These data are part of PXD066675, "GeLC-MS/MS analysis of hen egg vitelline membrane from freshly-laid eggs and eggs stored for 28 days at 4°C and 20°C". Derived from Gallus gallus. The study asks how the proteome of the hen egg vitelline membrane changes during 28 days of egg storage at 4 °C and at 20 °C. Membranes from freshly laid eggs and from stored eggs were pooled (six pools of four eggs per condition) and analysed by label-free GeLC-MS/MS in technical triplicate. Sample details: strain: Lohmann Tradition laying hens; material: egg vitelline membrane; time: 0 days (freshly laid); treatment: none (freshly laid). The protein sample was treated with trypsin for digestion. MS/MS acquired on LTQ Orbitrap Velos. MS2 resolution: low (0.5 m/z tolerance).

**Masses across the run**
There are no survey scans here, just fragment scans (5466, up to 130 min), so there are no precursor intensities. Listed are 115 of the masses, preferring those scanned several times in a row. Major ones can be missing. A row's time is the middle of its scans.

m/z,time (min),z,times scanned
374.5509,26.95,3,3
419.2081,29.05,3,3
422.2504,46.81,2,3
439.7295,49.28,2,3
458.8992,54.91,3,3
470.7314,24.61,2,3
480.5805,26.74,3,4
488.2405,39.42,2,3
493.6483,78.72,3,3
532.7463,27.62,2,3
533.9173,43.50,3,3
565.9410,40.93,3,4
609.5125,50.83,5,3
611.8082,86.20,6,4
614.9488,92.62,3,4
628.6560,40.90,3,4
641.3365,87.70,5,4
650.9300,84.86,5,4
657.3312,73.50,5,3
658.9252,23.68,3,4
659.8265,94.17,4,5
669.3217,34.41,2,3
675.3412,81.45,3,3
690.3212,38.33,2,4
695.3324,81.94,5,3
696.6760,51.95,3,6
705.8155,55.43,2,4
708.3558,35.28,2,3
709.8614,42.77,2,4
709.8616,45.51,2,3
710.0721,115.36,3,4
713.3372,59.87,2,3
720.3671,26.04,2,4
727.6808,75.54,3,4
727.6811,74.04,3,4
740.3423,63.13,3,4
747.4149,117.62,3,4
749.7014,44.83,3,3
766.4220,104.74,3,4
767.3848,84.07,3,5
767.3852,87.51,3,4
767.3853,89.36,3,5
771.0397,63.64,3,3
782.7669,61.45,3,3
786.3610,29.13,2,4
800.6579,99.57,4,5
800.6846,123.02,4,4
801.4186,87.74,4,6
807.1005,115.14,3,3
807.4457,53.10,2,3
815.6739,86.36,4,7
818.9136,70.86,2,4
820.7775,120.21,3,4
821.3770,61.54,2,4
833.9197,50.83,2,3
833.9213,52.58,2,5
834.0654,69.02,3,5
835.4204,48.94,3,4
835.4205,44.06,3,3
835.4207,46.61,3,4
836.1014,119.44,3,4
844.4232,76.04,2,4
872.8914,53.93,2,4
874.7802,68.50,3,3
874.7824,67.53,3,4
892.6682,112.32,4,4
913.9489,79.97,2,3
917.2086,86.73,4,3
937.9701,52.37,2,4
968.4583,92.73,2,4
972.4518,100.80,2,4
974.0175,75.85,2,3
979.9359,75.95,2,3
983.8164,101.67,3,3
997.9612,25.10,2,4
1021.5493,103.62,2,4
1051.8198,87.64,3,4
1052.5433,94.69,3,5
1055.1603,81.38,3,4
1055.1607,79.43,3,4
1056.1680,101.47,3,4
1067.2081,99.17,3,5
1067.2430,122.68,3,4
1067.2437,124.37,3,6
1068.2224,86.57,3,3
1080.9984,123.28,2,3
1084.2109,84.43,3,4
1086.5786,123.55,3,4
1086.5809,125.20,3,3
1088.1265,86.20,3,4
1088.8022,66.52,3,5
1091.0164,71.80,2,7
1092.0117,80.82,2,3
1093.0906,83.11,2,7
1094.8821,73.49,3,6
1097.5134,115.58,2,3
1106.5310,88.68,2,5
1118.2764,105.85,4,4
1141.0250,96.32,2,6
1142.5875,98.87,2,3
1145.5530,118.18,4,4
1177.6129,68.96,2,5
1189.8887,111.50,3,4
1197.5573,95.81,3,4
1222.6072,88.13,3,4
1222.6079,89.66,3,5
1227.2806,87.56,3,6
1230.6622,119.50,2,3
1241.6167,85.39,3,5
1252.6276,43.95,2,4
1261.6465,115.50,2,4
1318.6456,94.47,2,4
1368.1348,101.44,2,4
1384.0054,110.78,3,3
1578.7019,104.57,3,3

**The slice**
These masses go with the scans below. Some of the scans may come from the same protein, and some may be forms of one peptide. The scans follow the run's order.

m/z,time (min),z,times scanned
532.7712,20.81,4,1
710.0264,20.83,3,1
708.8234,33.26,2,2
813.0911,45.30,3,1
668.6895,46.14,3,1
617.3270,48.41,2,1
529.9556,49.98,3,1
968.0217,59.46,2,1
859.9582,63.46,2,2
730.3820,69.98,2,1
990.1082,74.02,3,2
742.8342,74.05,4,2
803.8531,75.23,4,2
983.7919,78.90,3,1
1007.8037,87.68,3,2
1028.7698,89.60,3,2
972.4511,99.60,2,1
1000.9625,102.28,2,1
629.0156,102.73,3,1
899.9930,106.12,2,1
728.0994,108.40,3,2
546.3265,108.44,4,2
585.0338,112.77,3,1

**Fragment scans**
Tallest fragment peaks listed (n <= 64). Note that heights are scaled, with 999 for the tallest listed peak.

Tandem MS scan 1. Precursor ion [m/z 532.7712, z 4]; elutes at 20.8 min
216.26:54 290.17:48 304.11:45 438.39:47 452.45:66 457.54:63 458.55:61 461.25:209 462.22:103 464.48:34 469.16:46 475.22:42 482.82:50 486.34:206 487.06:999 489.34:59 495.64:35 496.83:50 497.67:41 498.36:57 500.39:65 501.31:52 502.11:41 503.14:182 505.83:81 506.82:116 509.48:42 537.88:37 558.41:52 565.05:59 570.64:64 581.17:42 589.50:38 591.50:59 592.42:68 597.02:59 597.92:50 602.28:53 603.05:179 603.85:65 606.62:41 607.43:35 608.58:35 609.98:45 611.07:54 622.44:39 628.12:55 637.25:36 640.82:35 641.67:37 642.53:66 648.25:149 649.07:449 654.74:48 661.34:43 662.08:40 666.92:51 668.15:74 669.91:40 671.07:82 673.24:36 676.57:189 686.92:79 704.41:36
Explained peaks: [(461.25, "y4"), (676.57, "y6 +SK"), (503.14, "y13³⁺"), (603.05, "y16³⁺ +NAD"), (649.07, "y17³⁺ +H"), (622.44, "b6"), (486.34, "y9-H2O²⁺")]
Matches:
#1 ALHNADC[Carbamidomethyl]QKTVTISKPC[Carbamidomethyl]GK	99%

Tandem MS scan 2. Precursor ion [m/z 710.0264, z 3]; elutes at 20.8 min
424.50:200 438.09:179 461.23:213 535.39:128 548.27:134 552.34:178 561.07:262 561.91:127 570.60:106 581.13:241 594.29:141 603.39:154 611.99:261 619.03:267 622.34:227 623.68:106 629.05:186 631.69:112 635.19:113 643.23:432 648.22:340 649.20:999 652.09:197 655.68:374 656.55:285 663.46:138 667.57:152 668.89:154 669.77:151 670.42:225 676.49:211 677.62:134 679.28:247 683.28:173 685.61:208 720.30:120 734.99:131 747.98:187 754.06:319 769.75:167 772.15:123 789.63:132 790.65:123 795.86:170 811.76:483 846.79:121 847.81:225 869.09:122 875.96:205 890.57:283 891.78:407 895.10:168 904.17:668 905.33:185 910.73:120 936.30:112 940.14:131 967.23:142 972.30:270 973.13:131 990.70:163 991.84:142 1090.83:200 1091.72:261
Same neutral mass as scan 1, at another charge and at about the same time. Recurring here: scan 1's b6, y4 and y6.
Explained peaks: [(461.23, "y4"), (676.49, "y6 +SK"), (789.63, "y7 +I"), (890.57, "y8 +T"), (754.06, "y13²⁺"), (811.76, "y14²⁺ +D"), (904.17, "y16²⁺ +NA"), (622.34, "b6"), (570.60, "b10²⁺"), (670.42, "b12²⁺ +VT")]
Matches:
#1 ALHNADC[Carbamidomethyl]QKTVTISKPC[Carbamidomethyl]GK	99%

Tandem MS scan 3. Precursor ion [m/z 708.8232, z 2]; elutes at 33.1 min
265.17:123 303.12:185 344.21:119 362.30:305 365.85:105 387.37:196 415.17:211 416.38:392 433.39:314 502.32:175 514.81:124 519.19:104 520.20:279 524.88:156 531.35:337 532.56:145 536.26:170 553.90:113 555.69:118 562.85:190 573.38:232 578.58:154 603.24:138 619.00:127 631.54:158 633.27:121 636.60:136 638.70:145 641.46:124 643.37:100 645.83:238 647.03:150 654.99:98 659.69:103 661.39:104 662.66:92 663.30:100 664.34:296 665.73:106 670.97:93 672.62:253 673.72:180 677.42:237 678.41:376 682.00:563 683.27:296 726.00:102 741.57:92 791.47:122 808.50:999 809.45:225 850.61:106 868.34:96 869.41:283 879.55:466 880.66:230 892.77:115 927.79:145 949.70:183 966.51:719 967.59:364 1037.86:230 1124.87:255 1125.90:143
Explained peaks: [(416.38, "y3 +LQR"), (531.35, "y4 +D"), (808.50, "y6 +NY"), (879.55, "y7 +A"), (966.51, "y8 +S"), (562.85, "y10²⁺ +SA"), (677.42, "y5-NH3"), (791.47, "y6-NH3"), (362.30, "b3-H2O"), (869.41, "b8-NH3"), (265.17, "a2"), (809.45, "y6 M+1"), (880.66, "y7 M+1"), (967.59, "y8 M+1")]
Matches:
#1 EYSASANYDLQR	99%

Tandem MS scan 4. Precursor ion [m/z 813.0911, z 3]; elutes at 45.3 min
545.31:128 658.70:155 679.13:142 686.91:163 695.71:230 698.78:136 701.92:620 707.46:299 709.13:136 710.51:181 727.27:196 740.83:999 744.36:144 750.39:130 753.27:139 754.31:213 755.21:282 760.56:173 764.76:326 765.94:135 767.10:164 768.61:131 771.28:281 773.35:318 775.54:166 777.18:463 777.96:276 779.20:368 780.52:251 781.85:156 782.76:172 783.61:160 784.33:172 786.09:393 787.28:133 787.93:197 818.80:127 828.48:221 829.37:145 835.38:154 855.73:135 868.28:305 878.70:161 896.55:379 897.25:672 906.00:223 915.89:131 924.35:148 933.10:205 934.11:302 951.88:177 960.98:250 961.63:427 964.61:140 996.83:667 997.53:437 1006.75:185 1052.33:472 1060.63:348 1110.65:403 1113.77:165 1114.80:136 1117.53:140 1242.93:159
Explained peaks: [(727.27, "y5"), (828.48, "y6 +T"), (1113.77, "y9 +ATL"), (754.31, "y12²⁺ +QHE"), (818.80, "y13²⁺ +K"), (868.28, "y14²⁺ +V"), (896.55, "y15²⁺ +G"), (960.98, "y16²⁺ +E"), (996.83, "y17²⁺ +A"), (1060.63, "y18²⁺ +Q"), (784.33, "b8-H2O"), (829.37, "y6 M+1"), (1114.80, "y9 M+1")]
Matches:
#1 FAVQAEGVKQHEATLTFKYNR	99%

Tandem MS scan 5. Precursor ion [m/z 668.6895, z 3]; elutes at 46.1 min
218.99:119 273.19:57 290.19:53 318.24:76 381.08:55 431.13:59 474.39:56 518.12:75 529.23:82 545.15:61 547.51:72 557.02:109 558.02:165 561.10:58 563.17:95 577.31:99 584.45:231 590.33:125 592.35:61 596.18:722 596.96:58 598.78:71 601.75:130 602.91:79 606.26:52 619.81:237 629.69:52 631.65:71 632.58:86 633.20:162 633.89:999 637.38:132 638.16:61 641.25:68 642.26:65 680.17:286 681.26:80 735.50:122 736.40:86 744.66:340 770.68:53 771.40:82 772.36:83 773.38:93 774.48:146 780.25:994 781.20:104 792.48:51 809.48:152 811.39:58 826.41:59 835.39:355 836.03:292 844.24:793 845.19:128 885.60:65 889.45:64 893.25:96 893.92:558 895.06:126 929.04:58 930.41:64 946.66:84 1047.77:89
Against scan 4, the neutral mass is about 433.20 Da lighter. Moved by the same mass, divided by the ion's charge: that scan's y13²⁺ to 601.75 (y10²⁺ here), y16²⁺ to 744.66 (y13²⁺ here), y17²⁺ to 780.25 (y14²⁺ here), y18²⁺ to 844.24 (y15²⁺ here).
Explained peaks: [(809.48, "y7"), (601.75, "y10²⁺ +KQH"), (744.66, "y13²⁺ +EGV"), (780.25, "y14²⁺ +A"), (844.24, "y15²⁺ +Q"), (563.17, "y15³⁺"), (893.92, "y16²⁺ +V"), (596.18, "y16³⁺"), (929.04, "y17²⁺ +A"), (218.99, "b2 +FA"), (318.24, "b3 +V"), (930.41, "b9"), (735.50, "y13-H2O²⁺"), (290.19, "a3"), (680.17, "y6 or y12²⁺")]
Matches:
#1 FAVQAEGVKQHEATLTFK	99%

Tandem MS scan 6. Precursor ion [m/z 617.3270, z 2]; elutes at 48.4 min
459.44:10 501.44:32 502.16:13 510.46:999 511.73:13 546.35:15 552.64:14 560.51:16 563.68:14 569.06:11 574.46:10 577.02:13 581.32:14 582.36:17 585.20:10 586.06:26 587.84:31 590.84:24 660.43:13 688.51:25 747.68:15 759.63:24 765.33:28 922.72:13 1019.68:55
Explained peaks: [(459.44, "y4"), (688.51, "y6 +QT"), (759.63, "y7 +A"), (1019.68, "y9 +PY"), (510.46, "y9²⁺"), (546.35, "b5"), (501.44, "y9-H2O²⁺")]
Matches:
#1 DVPYAQTLQAK	99%

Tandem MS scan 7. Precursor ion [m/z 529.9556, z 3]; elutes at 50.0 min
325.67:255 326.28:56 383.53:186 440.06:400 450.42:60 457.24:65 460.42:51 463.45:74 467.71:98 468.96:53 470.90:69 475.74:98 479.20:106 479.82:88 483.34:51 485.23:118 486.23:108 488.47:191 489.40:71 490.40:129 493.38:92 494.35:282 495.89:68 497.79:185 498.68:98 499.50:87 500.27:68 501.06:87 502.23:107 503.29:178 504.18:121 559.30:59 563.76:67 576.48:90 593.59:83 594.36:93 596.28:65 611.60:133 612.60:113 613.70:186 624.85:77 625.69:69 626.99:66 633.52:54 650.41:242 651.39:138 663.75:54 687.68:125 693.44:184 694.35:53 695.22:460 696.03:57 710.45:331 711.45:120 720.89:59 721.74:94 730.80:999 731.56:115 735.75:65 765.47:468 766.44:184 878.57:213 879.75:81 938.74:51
Explained peaks: [(503.29, "y4"), (650.41, "y5 +F"), (765.47, "y6 +D"), (383.53, "y6²⁺"), (878.57, "y7 +I"), (440.06, "y7²⁺"), (613.70, "y10²⁺ +TFV"), (695.22, "y11²⁺ +Y"), (730.80, "y12²⁺ +A"), (710.45, "b6"), (594.36, "b5-NH3"), (711.45, "b6 M+1"), (766.44, "y6 M+1"), (879.75, "y7 M+1")]
Matches:
#1 KAYTFVIDFNNKK	99%

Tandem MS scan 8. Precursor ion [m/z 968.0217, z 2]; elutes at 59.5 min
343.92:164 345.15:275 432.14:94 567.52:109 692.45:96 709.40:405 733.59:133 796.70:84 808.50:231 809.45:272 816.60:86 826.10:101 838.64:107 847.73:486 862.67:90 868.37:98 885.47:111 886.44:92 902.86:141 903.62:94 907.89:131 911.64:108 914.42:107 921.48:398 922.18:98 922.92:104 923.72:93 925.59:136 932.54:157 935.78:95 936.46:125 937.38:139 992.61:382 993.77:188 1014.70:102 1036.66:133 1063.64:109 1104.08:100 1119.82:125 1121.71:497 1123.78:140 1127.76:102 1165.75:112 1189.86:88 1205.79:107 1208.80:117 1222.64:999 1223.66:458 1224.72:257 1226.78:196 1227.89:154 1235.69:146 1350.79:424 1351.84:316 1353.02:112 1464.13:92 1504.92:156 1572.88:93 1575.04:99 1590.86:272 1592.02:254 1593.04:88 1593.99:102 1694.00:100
Explained peaks: [(345.15, "y3 +PTK"), (709.40, "y6 +NYS"), (808.50, "y7 +V"), (921.48, "y8 +L"), (992.61, "y9 +A"), (1121.71, "y10 +E"), (1222.64, "y11 +T"), (1350.79, "y12 +K"), (1694.00, "y15 +TEL"), (847.73, "y15²⁺"), (911.64, "y16²⁺ +Q"), (1014.70, "b9"), (1127.76, "b10 +L"), (1226.78, "b11 +V"), (1590.86, "b14 +NYS"), (692.45, "y6-NH3"), (925.59, "b8-H2O"), (1208.80, "b11-H2O"), (1572.88, "b14-H2O"), (993.77, "y9 M+1"), (1223.66, "y11 M+1"), (1227.89, "b11 M+1"), (1351.84, "y12 M+1"), (1592.02, "b14 M+1")]
Matches:
#1 LQTELKTEALVNYSPTK	99%

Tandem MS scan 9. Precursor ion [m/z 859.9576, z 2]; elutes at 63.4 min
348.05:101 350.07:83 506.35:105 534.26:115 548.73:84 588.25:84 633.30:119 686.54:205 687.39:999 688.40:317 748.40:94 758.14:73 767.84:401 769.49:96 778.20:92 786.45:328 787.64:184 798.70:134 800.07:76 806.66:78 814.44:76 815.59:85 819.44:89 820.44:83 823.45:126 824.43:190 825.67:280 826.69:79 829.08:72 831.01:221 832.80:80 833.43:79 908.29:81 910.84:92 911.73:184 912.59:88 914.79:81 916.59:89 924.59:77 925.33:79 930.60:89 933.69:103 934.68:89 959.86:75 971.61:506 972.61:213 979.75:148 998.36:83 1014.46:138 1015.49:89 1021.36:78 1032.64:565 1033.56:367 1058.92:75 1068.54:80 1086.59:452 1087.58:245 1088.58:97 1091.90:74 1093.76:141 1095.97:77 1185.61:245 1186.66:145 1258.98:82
Explained peaks: [(687.39, "y6"), (786.45, "y7 +V"), (971.61, "y9 +GK"), (1086.59, "y10 +D"), (1185.61, "y11 +V"), (686.54, "y12²⁺ +W"), (767.84, "y13²⁺ +Y"), (824.43, "y14²⁺ +L"), (348.05, "b3 +ALY"), (534.26, "b4 +W"), (633.30, "b5 +V"), (748.40, "b6 +D"), (1032.64, "b9 +GKV"), (1068.54, "y10-H2O"), (1014.46, "b9-H2O"), (506.35, "a4"), (688.40, "y6 M+1"), (787.64, "y7 M+1"), (972.61, "y9 M+1"), (1033.56, "b9 M+1"), (1087.58, "y10 M+1"), (1186.66, "y11 M+1")]
Matches:
#1 ALYWVDGKVPEQVSK	99%

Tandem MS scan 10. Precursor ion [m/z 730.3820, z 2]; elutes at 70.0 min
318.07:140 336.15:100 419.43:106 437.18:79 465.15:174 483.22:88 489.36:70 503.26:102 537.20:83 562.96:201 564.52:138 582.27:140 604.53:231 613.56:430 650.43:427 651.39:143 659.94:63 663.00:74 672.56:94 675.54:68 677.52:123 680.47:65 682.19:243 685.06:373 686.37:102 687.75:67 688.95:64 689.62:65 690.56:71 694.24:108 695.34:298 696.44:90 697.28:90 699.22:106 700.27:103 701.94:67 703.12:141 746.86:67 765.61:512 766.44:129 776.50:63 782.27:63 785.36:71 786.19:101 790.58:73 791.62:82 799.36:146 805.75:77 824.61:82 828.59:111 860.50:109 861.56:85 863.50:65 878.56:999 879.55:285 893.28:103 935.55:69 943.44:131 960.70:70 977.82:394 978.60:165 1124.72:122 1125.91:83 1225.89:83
Relative to scan 7, the neutral mass is about 128.10 Da lighter. The peaks in common include scan 7's y4, y5, y6, y7 and y10²⁺. Shifted by that mass: scan 7's b6 to 582.27 (b5 here).
Explained peaks: [(503.26, "y4"), (650.43, "y5 +F"), (765.61, "y6 +D"), (878.56, "y7 +I"), (977.82, "y8 +V"), (489.36, "y8²⁺"), (1124.72, "y9 +F"), (562.96, "y9²⁺"), (1225.89, "y10 +T"), (613.56, "y10²⁺"), (336.15, "b3 +AYT"), (483.22, "b4 +F"), (582.27, "b5 +V"), (695.34, "b6 +I"), (860.50, "y7-H2O"), (960.70, "y8-NH3"), (465.15, "b4-H2O"), (564.52, "b5-H2O"), (677.52, "b6-H2O"), (651.39, "y5 M+1"), (696.44, "b6 M+1"), (766.44, "y6 M+1"), (879.55, "y7 M+1"), (1125.91, "y9 M+1")]
Matches:
#1 AYTFVIDFNNKK	99%

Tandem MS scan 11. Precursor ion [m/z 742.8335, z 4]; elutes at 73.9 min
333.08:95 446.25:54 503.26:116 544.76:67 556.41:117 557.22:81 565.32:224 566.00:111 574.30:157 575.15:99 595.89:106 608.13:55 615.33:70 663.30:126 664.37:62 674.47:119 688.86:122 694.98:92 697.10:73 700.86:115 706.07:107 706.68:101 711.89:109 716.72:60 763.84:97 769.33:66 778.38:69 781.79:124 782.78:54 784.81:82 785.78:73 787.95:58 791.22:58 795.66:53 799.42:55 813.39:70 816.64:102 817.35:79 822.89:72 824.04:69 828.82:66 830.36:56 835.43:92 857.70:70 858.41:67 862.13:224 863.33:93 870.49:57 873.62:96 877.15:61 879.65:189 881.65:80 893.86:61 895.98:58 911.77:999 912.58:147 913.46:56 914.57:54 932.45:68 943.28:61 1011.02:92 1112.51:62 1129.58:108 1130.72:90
Explained peaks: [(333.08, "y3 +GTR"), (446.25, "y4 +L"), (503.26, "y5 +G"), (663.30, "y6 +C[Carbamidomethyl]"), (778.38, "y7 +D"), (835.43, "y8 +G"), (574.30, "y11²⁺ +PTN"), (595.89, "b10²⁺"), (688.86, "b11²⁺ +W"), (781.79, "b13²⁺ +SV"), (862.13, "b14²⁺ +C[Carbamidomethyl]"), (911.77, "b15²⁺ +V"), (879.65, "b23³⁺"), (817.35, "y8-H2O"), (694.98, "y13-H2O²⁺"), (858.41, "b8-H2O"), (664.37, "y6 M+1")]
Matches:
#1 AKKSDC[Carbamidomethyl]GEWQWSVC[Carbamidomethyl]VPTNGDC[Carbamidomethyl]GLGTR	99%

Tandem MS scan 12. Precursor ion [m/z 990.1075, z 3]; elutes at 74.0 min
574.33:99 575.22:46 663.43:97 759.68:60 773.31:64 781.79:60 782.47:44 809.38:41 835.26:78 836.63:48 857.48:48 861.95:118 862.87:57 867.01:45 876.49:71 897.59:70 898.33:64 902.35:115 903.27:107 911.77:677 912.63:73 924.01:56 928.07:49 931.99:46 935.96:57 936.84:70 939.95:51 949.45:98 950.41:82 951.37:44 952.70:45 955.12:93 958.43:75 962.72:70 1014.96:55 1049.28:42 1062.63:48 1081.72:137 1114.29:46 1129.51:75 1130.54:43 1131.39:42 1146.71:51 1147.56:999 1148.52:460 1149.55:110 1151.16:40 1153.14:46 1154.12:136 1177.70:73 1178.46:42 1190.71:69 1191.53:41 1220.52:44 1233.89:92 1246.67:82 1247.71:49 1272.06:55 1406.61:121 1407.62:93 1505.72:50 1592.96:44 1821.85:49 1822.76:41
The same neutral mass as scan 11, in a different charge state and at about the same time. The peaks in common include that scan's b14²⁺, b15²⁺, y6 and y11²⁺.
Explained peaks: [(663.43, "y6"), (949.45, "y9 +NGD"), (1147.56, "y11 +PT"), (574.33, "y11²⁺"), (1246.67, "y12 +V"), (1406.61, "y13 +C[Carbamidomethyl]"), (1505.72, "y14 +V"), (876.49, "b8"), (1062.63, "b9 +W"), (1190.71, "b10 +Q"), (861.95, "b14²⁺"), (1821.85, "b15 +V"), (911.77, "b15²⁺"), (1233.89, "b21²⁺"), (1129.51, "y11-H2O"), (902.35, "b15-H2O²⁺"), (1148.52, "y11 M+1"), (1191.53, "b10 M+1"), (1247.71, "y12 M+1"), (1407.62, "y13 M+1"), (1822.76, "b15 M+1")]
Matches:
#1 AKKSDC[Carbamidomethyl]GEWQWSVC[Carbamidomethyl]VPTNGDC[Carbamidomethyl]GLGTR	90%

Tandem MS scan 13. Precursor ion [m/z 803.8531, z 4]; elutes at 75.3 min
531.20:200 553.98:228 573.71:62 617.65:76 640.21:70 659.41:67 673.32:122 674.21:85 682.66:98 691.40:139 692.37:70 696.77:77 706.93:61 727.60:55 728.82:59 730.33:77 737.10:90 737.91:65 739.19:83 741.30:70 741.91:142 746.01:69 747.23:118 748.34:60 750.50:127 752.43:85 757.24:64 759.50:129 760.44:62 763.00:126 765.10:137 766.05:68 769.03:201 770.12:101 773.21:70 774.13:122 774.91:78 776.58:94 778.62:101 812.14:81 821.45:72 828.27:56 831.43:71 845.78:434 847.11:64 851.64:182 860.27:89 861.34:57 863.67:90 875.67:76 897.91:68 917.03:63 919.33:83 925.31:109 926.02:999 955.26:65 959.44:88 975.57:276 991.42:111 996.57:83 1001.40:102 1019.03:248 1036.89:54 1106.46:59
Explained peaks: [(776.58, "y7"), (1106.46, "y10 +C[Carbamidomethyl]GL"), (553.98, "y10²⁺"), (747.23, "y14²⁺"), (845.78, "y16²⁺ +VP"), (925.31, "y17²⁺ +C[Carbamidomethyl]"), (991.42, "b8"), (812.14, "b13²⁺"), (860.27, "b14²⁺ +P"), (996.57, "b17²⁺ +TNG"), (531.20, "b5-NH3 or y15³⁺")]
Matches:
#1 KSDC[Carbamidomethyl]GEWQWSVC[Carbamidomethyl]VPTNGDC[Carbamidomethyl]GLGTREGTR	90%

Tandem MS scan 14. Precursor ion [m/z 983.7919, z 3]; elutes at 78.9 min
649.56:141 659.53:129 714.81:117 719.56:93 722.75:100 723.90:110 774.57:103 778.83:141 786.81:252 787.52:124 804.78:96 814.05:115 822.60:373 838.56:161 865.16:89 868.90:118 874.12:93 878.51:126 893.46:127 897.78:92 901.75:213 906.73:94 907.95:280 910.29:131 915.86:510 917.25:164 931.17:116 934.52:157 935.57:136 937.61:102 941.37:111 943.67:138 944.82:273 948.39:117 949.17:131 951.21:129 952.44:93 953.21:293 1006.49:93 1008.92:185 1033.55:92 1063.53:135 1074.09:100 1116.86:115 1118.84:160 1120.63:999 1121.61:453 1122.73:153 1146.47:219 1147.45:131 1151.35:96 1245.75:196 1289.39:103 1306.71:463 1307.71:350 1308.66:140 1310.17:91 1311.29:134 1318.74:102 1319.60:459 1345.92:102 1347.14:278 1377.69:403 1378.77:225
Explained peaks: [(659.53, "y6"), (774.57, "y7 +D"), (934.52, "y8 +C[Carbamidomethyl]"), (1063.53, "y9 +E"), (1120.63, "y10 +G"), (1306.71, "y11 +W"), (1377.69, "y12 +A"), (1116.86, "y18²⁺"), (1347.14, "y22²⁺"), (878.51, "b7"), (1006.49, "b8 +K"), (649.56, "b10²⁺ +YQ"), (822.60, "b13²⁺ +FQA"), (915.86, "b14²⁺ +W"), (1310.17, "b21²⁺"), (1345.92, "b22²⁺ +A"), (1121.61, "y10 M+1"), (1307.71, "y11 M+1"), (1378.77, "y12 M+1")]
Matches:
#1 KQFGAE[Carbamidomethyl]C[Carbamidomethyl]KYQFQAWGEC[Carbamidomethyl]DLNTALK	25%
#2 [Carbamidomethyl]-KQFGAEC[Carbamidomethyl]KYQFQAWGEC[Carbamidomethyl]DLNTALK	20%
#3 K[Carbamidomethyl]QFGAEC[Carbamidomethyl]KYQFQAWGEC[Carbamidomethyl]DLNTALK	15%
#4 KQFGAEC[Carbamidomethyl]K[Carbamidomethyl]YQFQAWGEC[Carbamidomethyl]DLNTALK	5%

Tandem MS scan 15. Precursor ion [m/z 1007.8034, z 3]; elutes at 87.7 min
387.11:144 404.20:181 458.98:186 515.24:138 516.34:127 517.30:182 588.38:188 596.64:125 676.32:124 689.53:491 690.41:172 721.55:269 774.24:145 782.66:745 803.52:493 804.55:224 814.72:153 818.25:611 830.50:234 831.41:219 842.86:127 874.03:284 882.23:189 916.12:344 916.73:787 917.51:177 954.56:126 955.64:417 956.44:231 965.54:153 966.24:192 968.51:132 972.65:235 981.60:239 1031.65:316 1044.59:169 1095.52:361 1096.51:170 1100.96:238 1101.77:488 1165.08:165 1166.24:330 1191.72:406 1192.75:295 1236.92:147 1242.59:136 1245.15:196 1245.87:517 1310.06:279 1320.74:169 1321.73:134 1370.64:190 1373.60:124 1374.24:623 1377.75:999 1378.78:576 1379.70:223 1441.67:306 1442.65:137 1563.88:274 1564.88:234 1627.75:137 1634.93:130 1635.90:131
Explained peaks: [(517.30, "y4"), (588.38, "y5 +A"), (689.53, "y6 +T"), (803.52, "y7 +N"), (916.73, "y8 +L"), (458.98, "y8²⁺"), (1031.65, "y9 +D"), (1191.72, "y10 +C[Carbamidomethyl]"), (596.64, "y10²⁺"), (1320.74, "y11 +E"), (1377.75, "y12 +G"), (1563.88, "y13 +W"), (782.66, "y13²⁺"), (1634.93, "y14 +A"), (818.25, "y14²⁺"), (882.23, "y15²⁺ +Q"), (955.64, "y16²⁺ +F"), (1165.08, "y19²⁺ +KYQ"), (1245.15, "y20²⁺ +C[Carbamidomethyl]"), (830.50, "y20³⁺"), (965.54, "y24³⁺"), (515.24, "b5-H2O"), (676.32, "b6-NH3"), (1095.52, "b9-NH3"), (1242.59, "b10-NH3"), (1370.64, "b11-NH3"), (1627.75, "b13-NH3"), (1044.59, "b17-H2O²⁺"), (404.20, "b4 or y3"), (1100.96, "y18²⁺ or b18-H2O²⁺"), (1310.06, "y21²⁺ or b22²⁺"), (1373.60, "b23²⁺ or y23²⁺"), (690.41, "y6 M+1"), (804.55, "y7 M+1"), (1096.51, "b9-NH3 M+1"), (1192.75, "y10 M+1"), (1321.73, "y11 M+1"), (1378.78, "y12 M+1"), (1564.88, "y13 M+1"), (1635.90, "y14 M+1")]
Matches:
#1 QFGAEC[Carbamidomethyl]KYQFQAWGEC[Carbamidomethyl]DLNTALKTR	99%

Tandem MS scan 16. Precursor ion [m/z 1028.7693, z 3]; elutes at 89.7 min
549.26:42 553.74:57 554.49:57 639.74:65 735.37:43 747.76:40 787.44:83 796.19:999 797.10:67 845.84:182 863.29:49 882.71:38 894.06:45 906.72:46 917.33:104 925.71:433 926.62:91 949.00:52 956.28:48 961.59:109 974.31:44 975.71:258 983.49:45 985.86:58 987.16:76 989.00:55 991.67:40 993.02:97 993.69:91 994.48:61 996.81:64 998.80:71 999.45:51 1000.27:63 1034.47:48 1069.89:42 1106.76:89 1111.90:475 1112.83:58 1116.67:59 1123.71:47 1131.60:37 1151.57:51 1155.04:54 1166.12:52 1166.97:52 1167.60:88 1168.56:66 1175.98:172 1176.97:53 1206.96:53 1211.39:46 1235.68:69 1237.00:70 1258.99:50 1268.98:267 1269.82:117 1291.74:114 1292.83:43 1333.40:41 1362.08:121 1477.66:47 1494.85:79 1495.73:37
Relative to scan 13, the neutral mass is about 128.10 Da lighter. Shared peaks include that scan's y10, y16²⁺ and y17²⁺.
Explained peaks: [(1106.76, "y10"), (796.19, "y15²⁺"), (845.84, "y16²⁺ +V"), (925.71, "y17²⁺ +C[Carbamidomethyl]"), (1111.90, "y20²⁺ +WSV"), (1175.98, "y21²⁺ +Q"), (1268.98, "y22²⁺ +W"), (1333.40, "y23²⁺ +E"), (1362.08, "y24²⁺ +G"), (961.59, "y25³⁺ +C[Carbamidomethyl]"), (549.26, "b5"), (735.37, "b6 +W"), (1235.68, "b10"), (1494.85, "b12 +C[Carbamidomethyl]V"), (1495.73, "b12 M+1")]
Matches:
#1 SDC[Carbamidomethyl]GEWQWSVC[Carbamidomethyl]VPTNGDC[Carbamidomethyl]GLGTREGTR	90%

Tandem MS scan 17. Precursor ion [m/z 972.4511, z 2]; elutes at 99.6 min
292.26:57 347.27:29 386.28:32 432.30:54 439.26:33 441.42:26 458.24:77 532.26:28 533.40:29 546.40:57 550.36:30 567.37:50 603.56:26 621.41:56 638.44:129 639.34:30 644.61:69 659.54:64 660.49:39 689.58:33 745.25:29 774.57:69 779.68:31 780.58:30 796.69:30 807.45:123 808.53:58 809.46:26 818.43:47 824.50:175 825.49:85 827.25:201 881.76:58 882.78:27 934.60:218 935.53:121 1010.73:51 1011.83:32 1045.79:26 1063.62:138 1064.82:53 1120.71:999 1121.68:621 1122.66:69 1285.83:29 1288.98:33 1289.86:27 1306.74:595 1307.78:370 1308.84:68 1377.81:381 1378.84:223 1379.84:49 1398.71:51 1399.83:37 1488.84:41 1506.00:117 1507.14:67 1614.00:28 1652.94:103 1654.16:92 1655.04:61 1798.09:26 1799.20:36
Explained peaks: [(432.30, "y4"), (546.40, "y5 +N"), (659.54, "y6 +L"), (774.57, "y7 +D"), (934.60, "y8 +C[Carbamidomethyl]"), (1063.62, "y9 +E"), (1120.71, "y10 +G"), (1306.74, "y11 +W"), (1377.81, "y12 +A"), (689.58, "y12²⁺"), (1506.00, "y13 +Q"), (1652.94, "y14 +F"), (827.25, "y14²⁺"), (292.26, "b2 +YQ"), (439.26, "b3 +F"), (567.37, "b4 +Q"), (638.44, "b5 +A"), (824.50, "b6 +W"), (1398.71, "b11"), (1488.84, "y13-NH3"), (550.36, "b4-NH3"), (621.41, "b5-NH3"), (807.45, "b6-NH3"), (639.34, "b5 M+1"), (808.53, "b6-NH3 M+1"), (825.49, "b6 M+1"), (935.53, "y8 M+1"), (1064.82, "y9 M+1"), (1121.68, "y10 M+1"), (1307.78, "y11 M+1"), (1378.84, "y12 M+1"), (1399.83, "b11 M+1"), (1507.14, "y13 M+1")]
Matches:
#1 YQFQAWGEC[Carbamidomethyl]DLNTALK	99%

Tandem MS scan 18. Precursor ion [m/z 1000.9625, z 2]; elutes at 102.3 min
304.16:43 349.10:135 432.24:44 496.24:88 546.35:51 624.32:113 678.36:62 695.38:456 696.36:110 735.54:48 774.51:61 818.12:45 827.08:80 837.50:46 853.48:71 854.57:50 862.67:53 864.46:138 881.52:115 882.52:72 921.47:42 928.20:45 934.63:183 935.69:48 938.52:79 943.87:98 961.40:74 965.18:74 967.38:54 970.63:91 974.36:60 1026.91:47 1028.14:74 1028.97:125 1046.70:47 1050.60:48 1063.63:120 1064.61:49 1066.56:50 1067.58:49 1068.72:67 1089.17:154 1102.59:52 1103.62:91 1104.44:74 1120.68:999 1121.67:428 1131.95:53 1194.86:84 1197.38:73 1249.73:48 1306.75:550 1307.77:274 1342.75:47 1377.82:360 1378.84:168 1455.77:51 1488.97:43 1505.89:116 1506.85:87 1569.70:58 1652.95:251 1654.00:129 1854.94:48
Against scan 17, the neutral mass is about 57.02 Da heavier. Recurring here: that scan's y8, y9, y10, y11, y12, y13, y14 and y14²⁺. Moved by the same mass: scan 17's b2 to 349.10, b3 to 496.24, b4 to 624.32, b5 to 695.38, b6 to 881.52.
Explained peaks: [(432.24, "y4"), (546.35, "y5 +N"), (774.51, "y7 +DL"), (934.63, "y8 +C[Carbamidomethyl]"), (1063.63, "y9 +E"), (1120.68, "y10 +G"), (1306.75, "y11 +W"), (1377.82, "y12 +A"), (1505.89, "y13 +Q"), (1652.95, "y14 +F"), (827.08, "y14²⁺"), (349.10, "b2 +[Carbamidomethyl]-YQ"), (496.24, "b3 +F"), (624.32, "b4 +Q"), (695.38, "b5 +A"), (881.52, "b6 +W"), (938.52, "b7 +G"), (1342.75, "b10 +EC[Carbamidomethyl]D"), (1455.77, "b11 +L"), (1569.70, "b12 +N"), (1854.94, "b15 +TAL"), (1046.70, "y9-NH3"), (1102.59, "y10-H2O"), (1103.62, "y10-NH3"), (818.12, "y14-H2O²⁺"), (678.36, "b5-NH3"), (864.46, "b6-NH3"), (921.47, "b7-NH3"), (1050.60, "b8-NH3"), (853.48, "a6"), (696.36, "b5 M+1"), (882.52, "b6 M+1"), (935.69, "y8 M+1"), (1064.61, "y9 M+1"), (1104.44, "y10-NH3 M+1"), (1121.67, "y10 M+1"), (1307.77, "y11 M+1"), (1378.84, "y12 M+1"), (1506.85, "y13 M+1"), (1654.00, "y14 M+1")]
Matches:
#1 [Carbamidomethyl]-YQFQAWGEC[Carbamidomethyl]DLNTALK	60%

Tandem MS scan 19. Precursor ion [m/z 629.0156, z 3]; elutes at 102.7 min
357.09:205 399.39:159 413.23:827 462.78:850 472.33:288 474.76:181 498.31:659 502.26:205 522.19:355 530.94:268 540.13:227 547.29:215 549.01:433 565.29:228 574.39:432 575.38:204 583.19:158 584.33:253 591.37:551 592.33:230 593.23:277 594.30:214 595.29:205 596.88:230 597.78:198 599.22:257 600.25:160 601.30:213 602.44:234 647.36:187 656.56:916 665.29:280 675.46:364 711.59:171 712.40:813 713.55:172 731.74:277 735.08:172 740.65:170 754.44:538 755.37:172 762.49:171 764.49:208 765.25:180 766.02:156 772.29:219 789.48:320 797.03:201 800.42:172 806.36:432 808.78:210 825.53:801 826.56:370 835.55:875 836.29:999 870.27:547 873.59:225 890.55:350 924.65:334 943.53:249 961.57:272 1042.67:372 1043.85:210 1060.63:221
Explained peaks: [(574.39, "y4"), (675.46, "y5 +T"), (789.48, "y6 +N"), (890.55, "y7 +T"), (961.57, "y8 +A"), (1060.63, "y9 +V"), (530.94, "y9²⁺"), (565.29, "b5"), (712.40, "b6 +F"), (825.53, "b7 +I"), (413.23, "b7²⁺"), (924.65, "b8 +V"), (462.78, "b8²⁺"), (498.31, "b9²⁺ +A"), (549.01, "b10²⁺ +T"), (656.56, "b12²⁺ +NT"), (806.36, "b14²⁺ +WL"), (870.27, "b15²⁺ +Q"), (596.88, "b11-H2O²⁺"), (647.36, "b12-H2O²⁺"), (797.03, "b14-H2O²⁺"), (575.38, "y4 M+1"), (713.55, "b6 M+1"), (826.56, "b7 M+1")]
Matches:
#1 HIVSQFIVATNTWLQK	99%

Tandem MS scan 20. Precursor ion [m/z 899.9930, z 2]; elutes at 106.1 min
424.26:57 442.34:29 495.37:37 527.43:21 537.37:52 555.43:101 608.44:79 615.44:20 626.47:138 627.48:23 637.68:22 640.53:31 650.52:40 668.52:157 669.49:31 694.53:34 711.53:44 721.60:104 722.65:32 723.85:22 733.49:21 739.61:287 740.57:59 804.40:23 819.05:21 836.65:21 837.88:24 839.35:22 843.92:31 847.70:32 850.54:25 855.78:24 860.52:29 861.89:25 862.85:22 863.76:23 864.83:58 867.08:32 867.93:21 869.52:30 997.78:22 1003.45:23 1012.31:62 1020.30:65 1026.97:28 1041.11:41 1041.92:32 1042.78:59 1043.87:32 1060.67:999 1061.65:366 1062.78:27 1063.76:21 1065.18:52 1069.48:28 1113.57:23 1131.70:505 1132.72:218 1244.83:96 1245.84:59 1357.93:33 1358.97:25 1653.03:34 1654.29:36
Explained peaks: [(733.49, "y6"), (1060.67, "y9 +PTE"), (1131.70, "y10 +A"), (1244.83, "y11 +L"), (1357.93, "y12 +L"), (442.34, "b5"), (555.43, "b6 +L"), (668.52, "b7 +L"), (739.61, "b8 +A"), (836.65, "b9 +P"), (1653.03, "b16"), (615.44, "y5-NH3"), (537.37, "b6-H2O"), (650.52, "b7-H2O"), (721.60, "b8-H2O"), (527.43, "a6"), (640.53, "a7"), (669.49, "b7 M+1"), (722.65, "b8-H2O M+1"), (740.57, "b8 M+1"), (1061.65, "y9 M+1"), (1132.72, "y10 M+1"), (1245.84, "y11 M+1"), (1358.97, "y12 M+1")]
Matches:
#1 GIISALLAPTETEENIK	99%

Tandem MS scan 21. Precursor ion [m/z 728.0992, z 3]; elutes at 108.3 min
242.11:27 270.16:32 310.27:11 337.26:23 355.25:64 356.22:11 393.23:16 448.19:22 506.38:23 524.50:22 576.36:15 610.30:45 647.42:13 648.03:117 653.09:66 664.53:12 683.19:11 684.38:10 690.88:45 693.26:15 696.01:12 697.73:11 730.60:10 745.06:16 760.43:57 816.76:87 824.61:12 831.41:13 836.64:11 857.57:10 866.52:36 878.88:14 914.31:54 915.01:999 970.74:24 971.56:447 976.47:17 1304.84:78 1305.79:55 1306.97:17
Explained peaks: [(448.19, "y4"), (1304.84, "y11"), (653.09, "y11²⁺"), (816.76, "y14²⁺ +ITI"), (915.01, "y16²⁺ +PV"), (610.30, "y16³⁺"), (648.03, "y17³⁺ +L"), (242.11, "b2 +IK"), (355.25, "b3 +L"), (337.26, "b3-H2O"), (356.22, "b3 M+1"), (1305.79, "y11 M+1")]
Matches:
#1 IKLPVITIPEELFLKSEGR	99%

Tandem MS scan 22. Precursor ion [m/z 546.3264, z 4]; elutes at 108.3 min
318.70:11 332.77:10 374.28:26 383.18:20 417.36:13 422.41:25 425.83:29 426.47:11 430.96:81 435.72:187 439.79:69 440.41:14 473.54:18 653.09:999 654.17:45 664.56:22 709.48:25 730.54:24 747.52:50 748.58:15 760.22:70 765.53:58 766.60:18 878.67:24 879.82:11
Explained peaks: [(653.09, "y11²⁺"), (435.72, "y11³⁺"), (709.48, "y12²⁺ +I"), (760.22, "y13²⁺ +T"), (664.56, "b6"), (765.53, "b7 +T"), (878.67, "b8 +I"), (439.79, "b8²⁺"), (430.96, "b8-H2O²⁺"), (766.60, "b7 M+1"), (879.82, "b8 M+1")]
Matches:
#1 IKLPVITIPEELFLKSEGR	60%

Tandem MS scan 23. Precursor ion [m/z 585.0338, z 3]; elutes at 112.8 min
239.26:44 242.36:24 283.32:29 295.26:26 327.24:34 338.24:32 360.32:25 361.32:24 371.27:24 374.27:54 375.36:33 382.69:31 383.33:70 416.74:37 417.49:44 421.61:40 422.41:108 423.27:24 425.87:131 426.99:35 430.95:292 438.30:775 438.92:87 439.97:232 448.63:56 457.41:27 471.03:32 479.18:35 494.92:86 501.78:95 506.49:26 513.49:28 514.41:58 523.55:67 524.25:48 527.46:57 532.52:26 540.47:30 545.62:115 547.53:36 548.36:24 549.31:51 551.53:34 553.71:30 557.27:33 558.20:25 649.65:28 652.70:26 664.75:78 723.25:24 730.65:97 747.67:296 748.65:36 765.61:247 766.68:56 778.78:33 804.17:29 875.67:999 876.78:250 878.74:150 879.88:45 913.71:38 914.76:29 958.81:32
Explained peaks: [(649.65, "y5"), (875.67, "y7 +PE"), (438.30, "y7²⁺"), (494.92, "y8²⁺ +I"), (545.62, "y9²⁺ +T"), (551.53, "b5"), (765.61, "b7 +IT"), (878.74, "b8 +I"), (439.97, "b8²⁺"), (430.95, "b8-H2O²⁺"), (766.68, "b7 M+1"), (876.78, "y7 M+1"), (879.88, "b8 M+1")]
Matches:
#1 IKLPVITIPEELFLK	99%

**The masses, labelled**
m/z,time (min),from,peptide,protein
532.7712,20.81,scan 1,ALHNADC[Carbamidomethyl]QKTVTISKPC[Carbamidomethyl]GK,PTN
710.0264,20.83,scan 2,ALHNADC[Carbamidomethyl]QKTVTISKPC[Carbamidomethyl]GK,PTN
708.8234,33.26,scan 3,EYSASANYDLQR,APOB
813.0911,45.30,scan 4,FAVQAEGVKQHEATLTFKYNR,APOB
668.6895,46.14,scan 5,FAVQAEGVKQHEATLTFK,APOB
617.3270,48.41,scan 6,DVPYAQTLQAK,APOB
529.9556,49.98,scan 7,KAYTFVIDFNNKK,APOB
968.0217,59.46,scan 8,LQTELKTEALVNYSPTK,APOB
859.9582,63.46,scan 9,ALYWVDGKVPEQVSK,APOB
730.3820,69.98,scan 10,AYTFVIDFNNKK,APOB
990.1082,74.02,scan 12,AKKSDC[Carbamidomethyl]GEWQWSVC[Carbamidomethyl]VPTNGDC[Carbamidomethyl]GLGTR,PTN
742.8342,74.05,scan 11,AKKSDC[Carbamidomethyl]GEWQWSVC[Carbamidomethyl]VPTNGDC[Carbamidomethyl]GLGTR,PTN
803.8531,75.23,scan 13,KSDC[Carbamidomethyl]GEWQWSVC[Carbamidomethyl]VPTNGDC[Carbamidomethyl]GLGTREGTR,PTN
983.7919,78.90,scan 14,KQFGAE[Carbamidomethyl]C[Carbamidomethyl]KYQFQAWGEC[Carbamidomethyl]DLNTALK (only a guess),"PTN, if the peptide is right"
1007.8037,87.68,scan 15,QFGAEC[Carbamidomethyl]KYQFQAWGEC[Carbamidomethyl]DLNTALKTR,PTN
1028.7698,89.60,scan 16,SDC[Carbamidomethyl]GEWQWSVC[Carbamidomethyl]VPTNGDC[Carbamidomethyl]GLGTREGTR,PTN
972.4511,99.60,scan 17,YQFQAWGEC[Carbamidomethyl]DLNTALK,PTN
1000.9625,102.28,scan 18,[Carbamidomethyl]-YQFQAWGEC[Carbamidomethyl]DLNTALK (uncertain),"PTN, if the peptide is right"
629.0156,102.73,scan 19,HIVSQFIVATNTWLQK,APOB
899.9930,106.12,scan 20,GIISALLAPTETEENIK,APOB
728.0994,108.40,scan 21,IKLPVITIPEELFLKSEGR,APOB
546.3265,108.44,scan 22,IKLPVITIPEELFLKSEGR (uncertain),"APOB, if the peptide is right"
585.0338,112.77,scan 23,IKLPVITIPEELFLK,APOB

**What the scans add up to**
- Scans 1, 2, 11, 12, 13, 15, 16 and 17: 6 peptides of Pleiotrophin (PTN, P32760). These scans cover residues 40-69, 92-116 and 123-141 of its 165 residues. Scans 14 and 18 may belong here too.
- Scans 3, 4, 5, 6, 7, 8, 9, 10, 19, 20, 21 and 23: 12 peptides of Apolipoprotein B (APOB, A0A8V0XV56). These scans cover residues 151-167, 710-724, 1005-1016, 1027-1047, 1080-1092, 1121-1137, 1217-1232, 1236-1246 and 1258-1276 of its 4631 residues. Scan 22 may belong here too.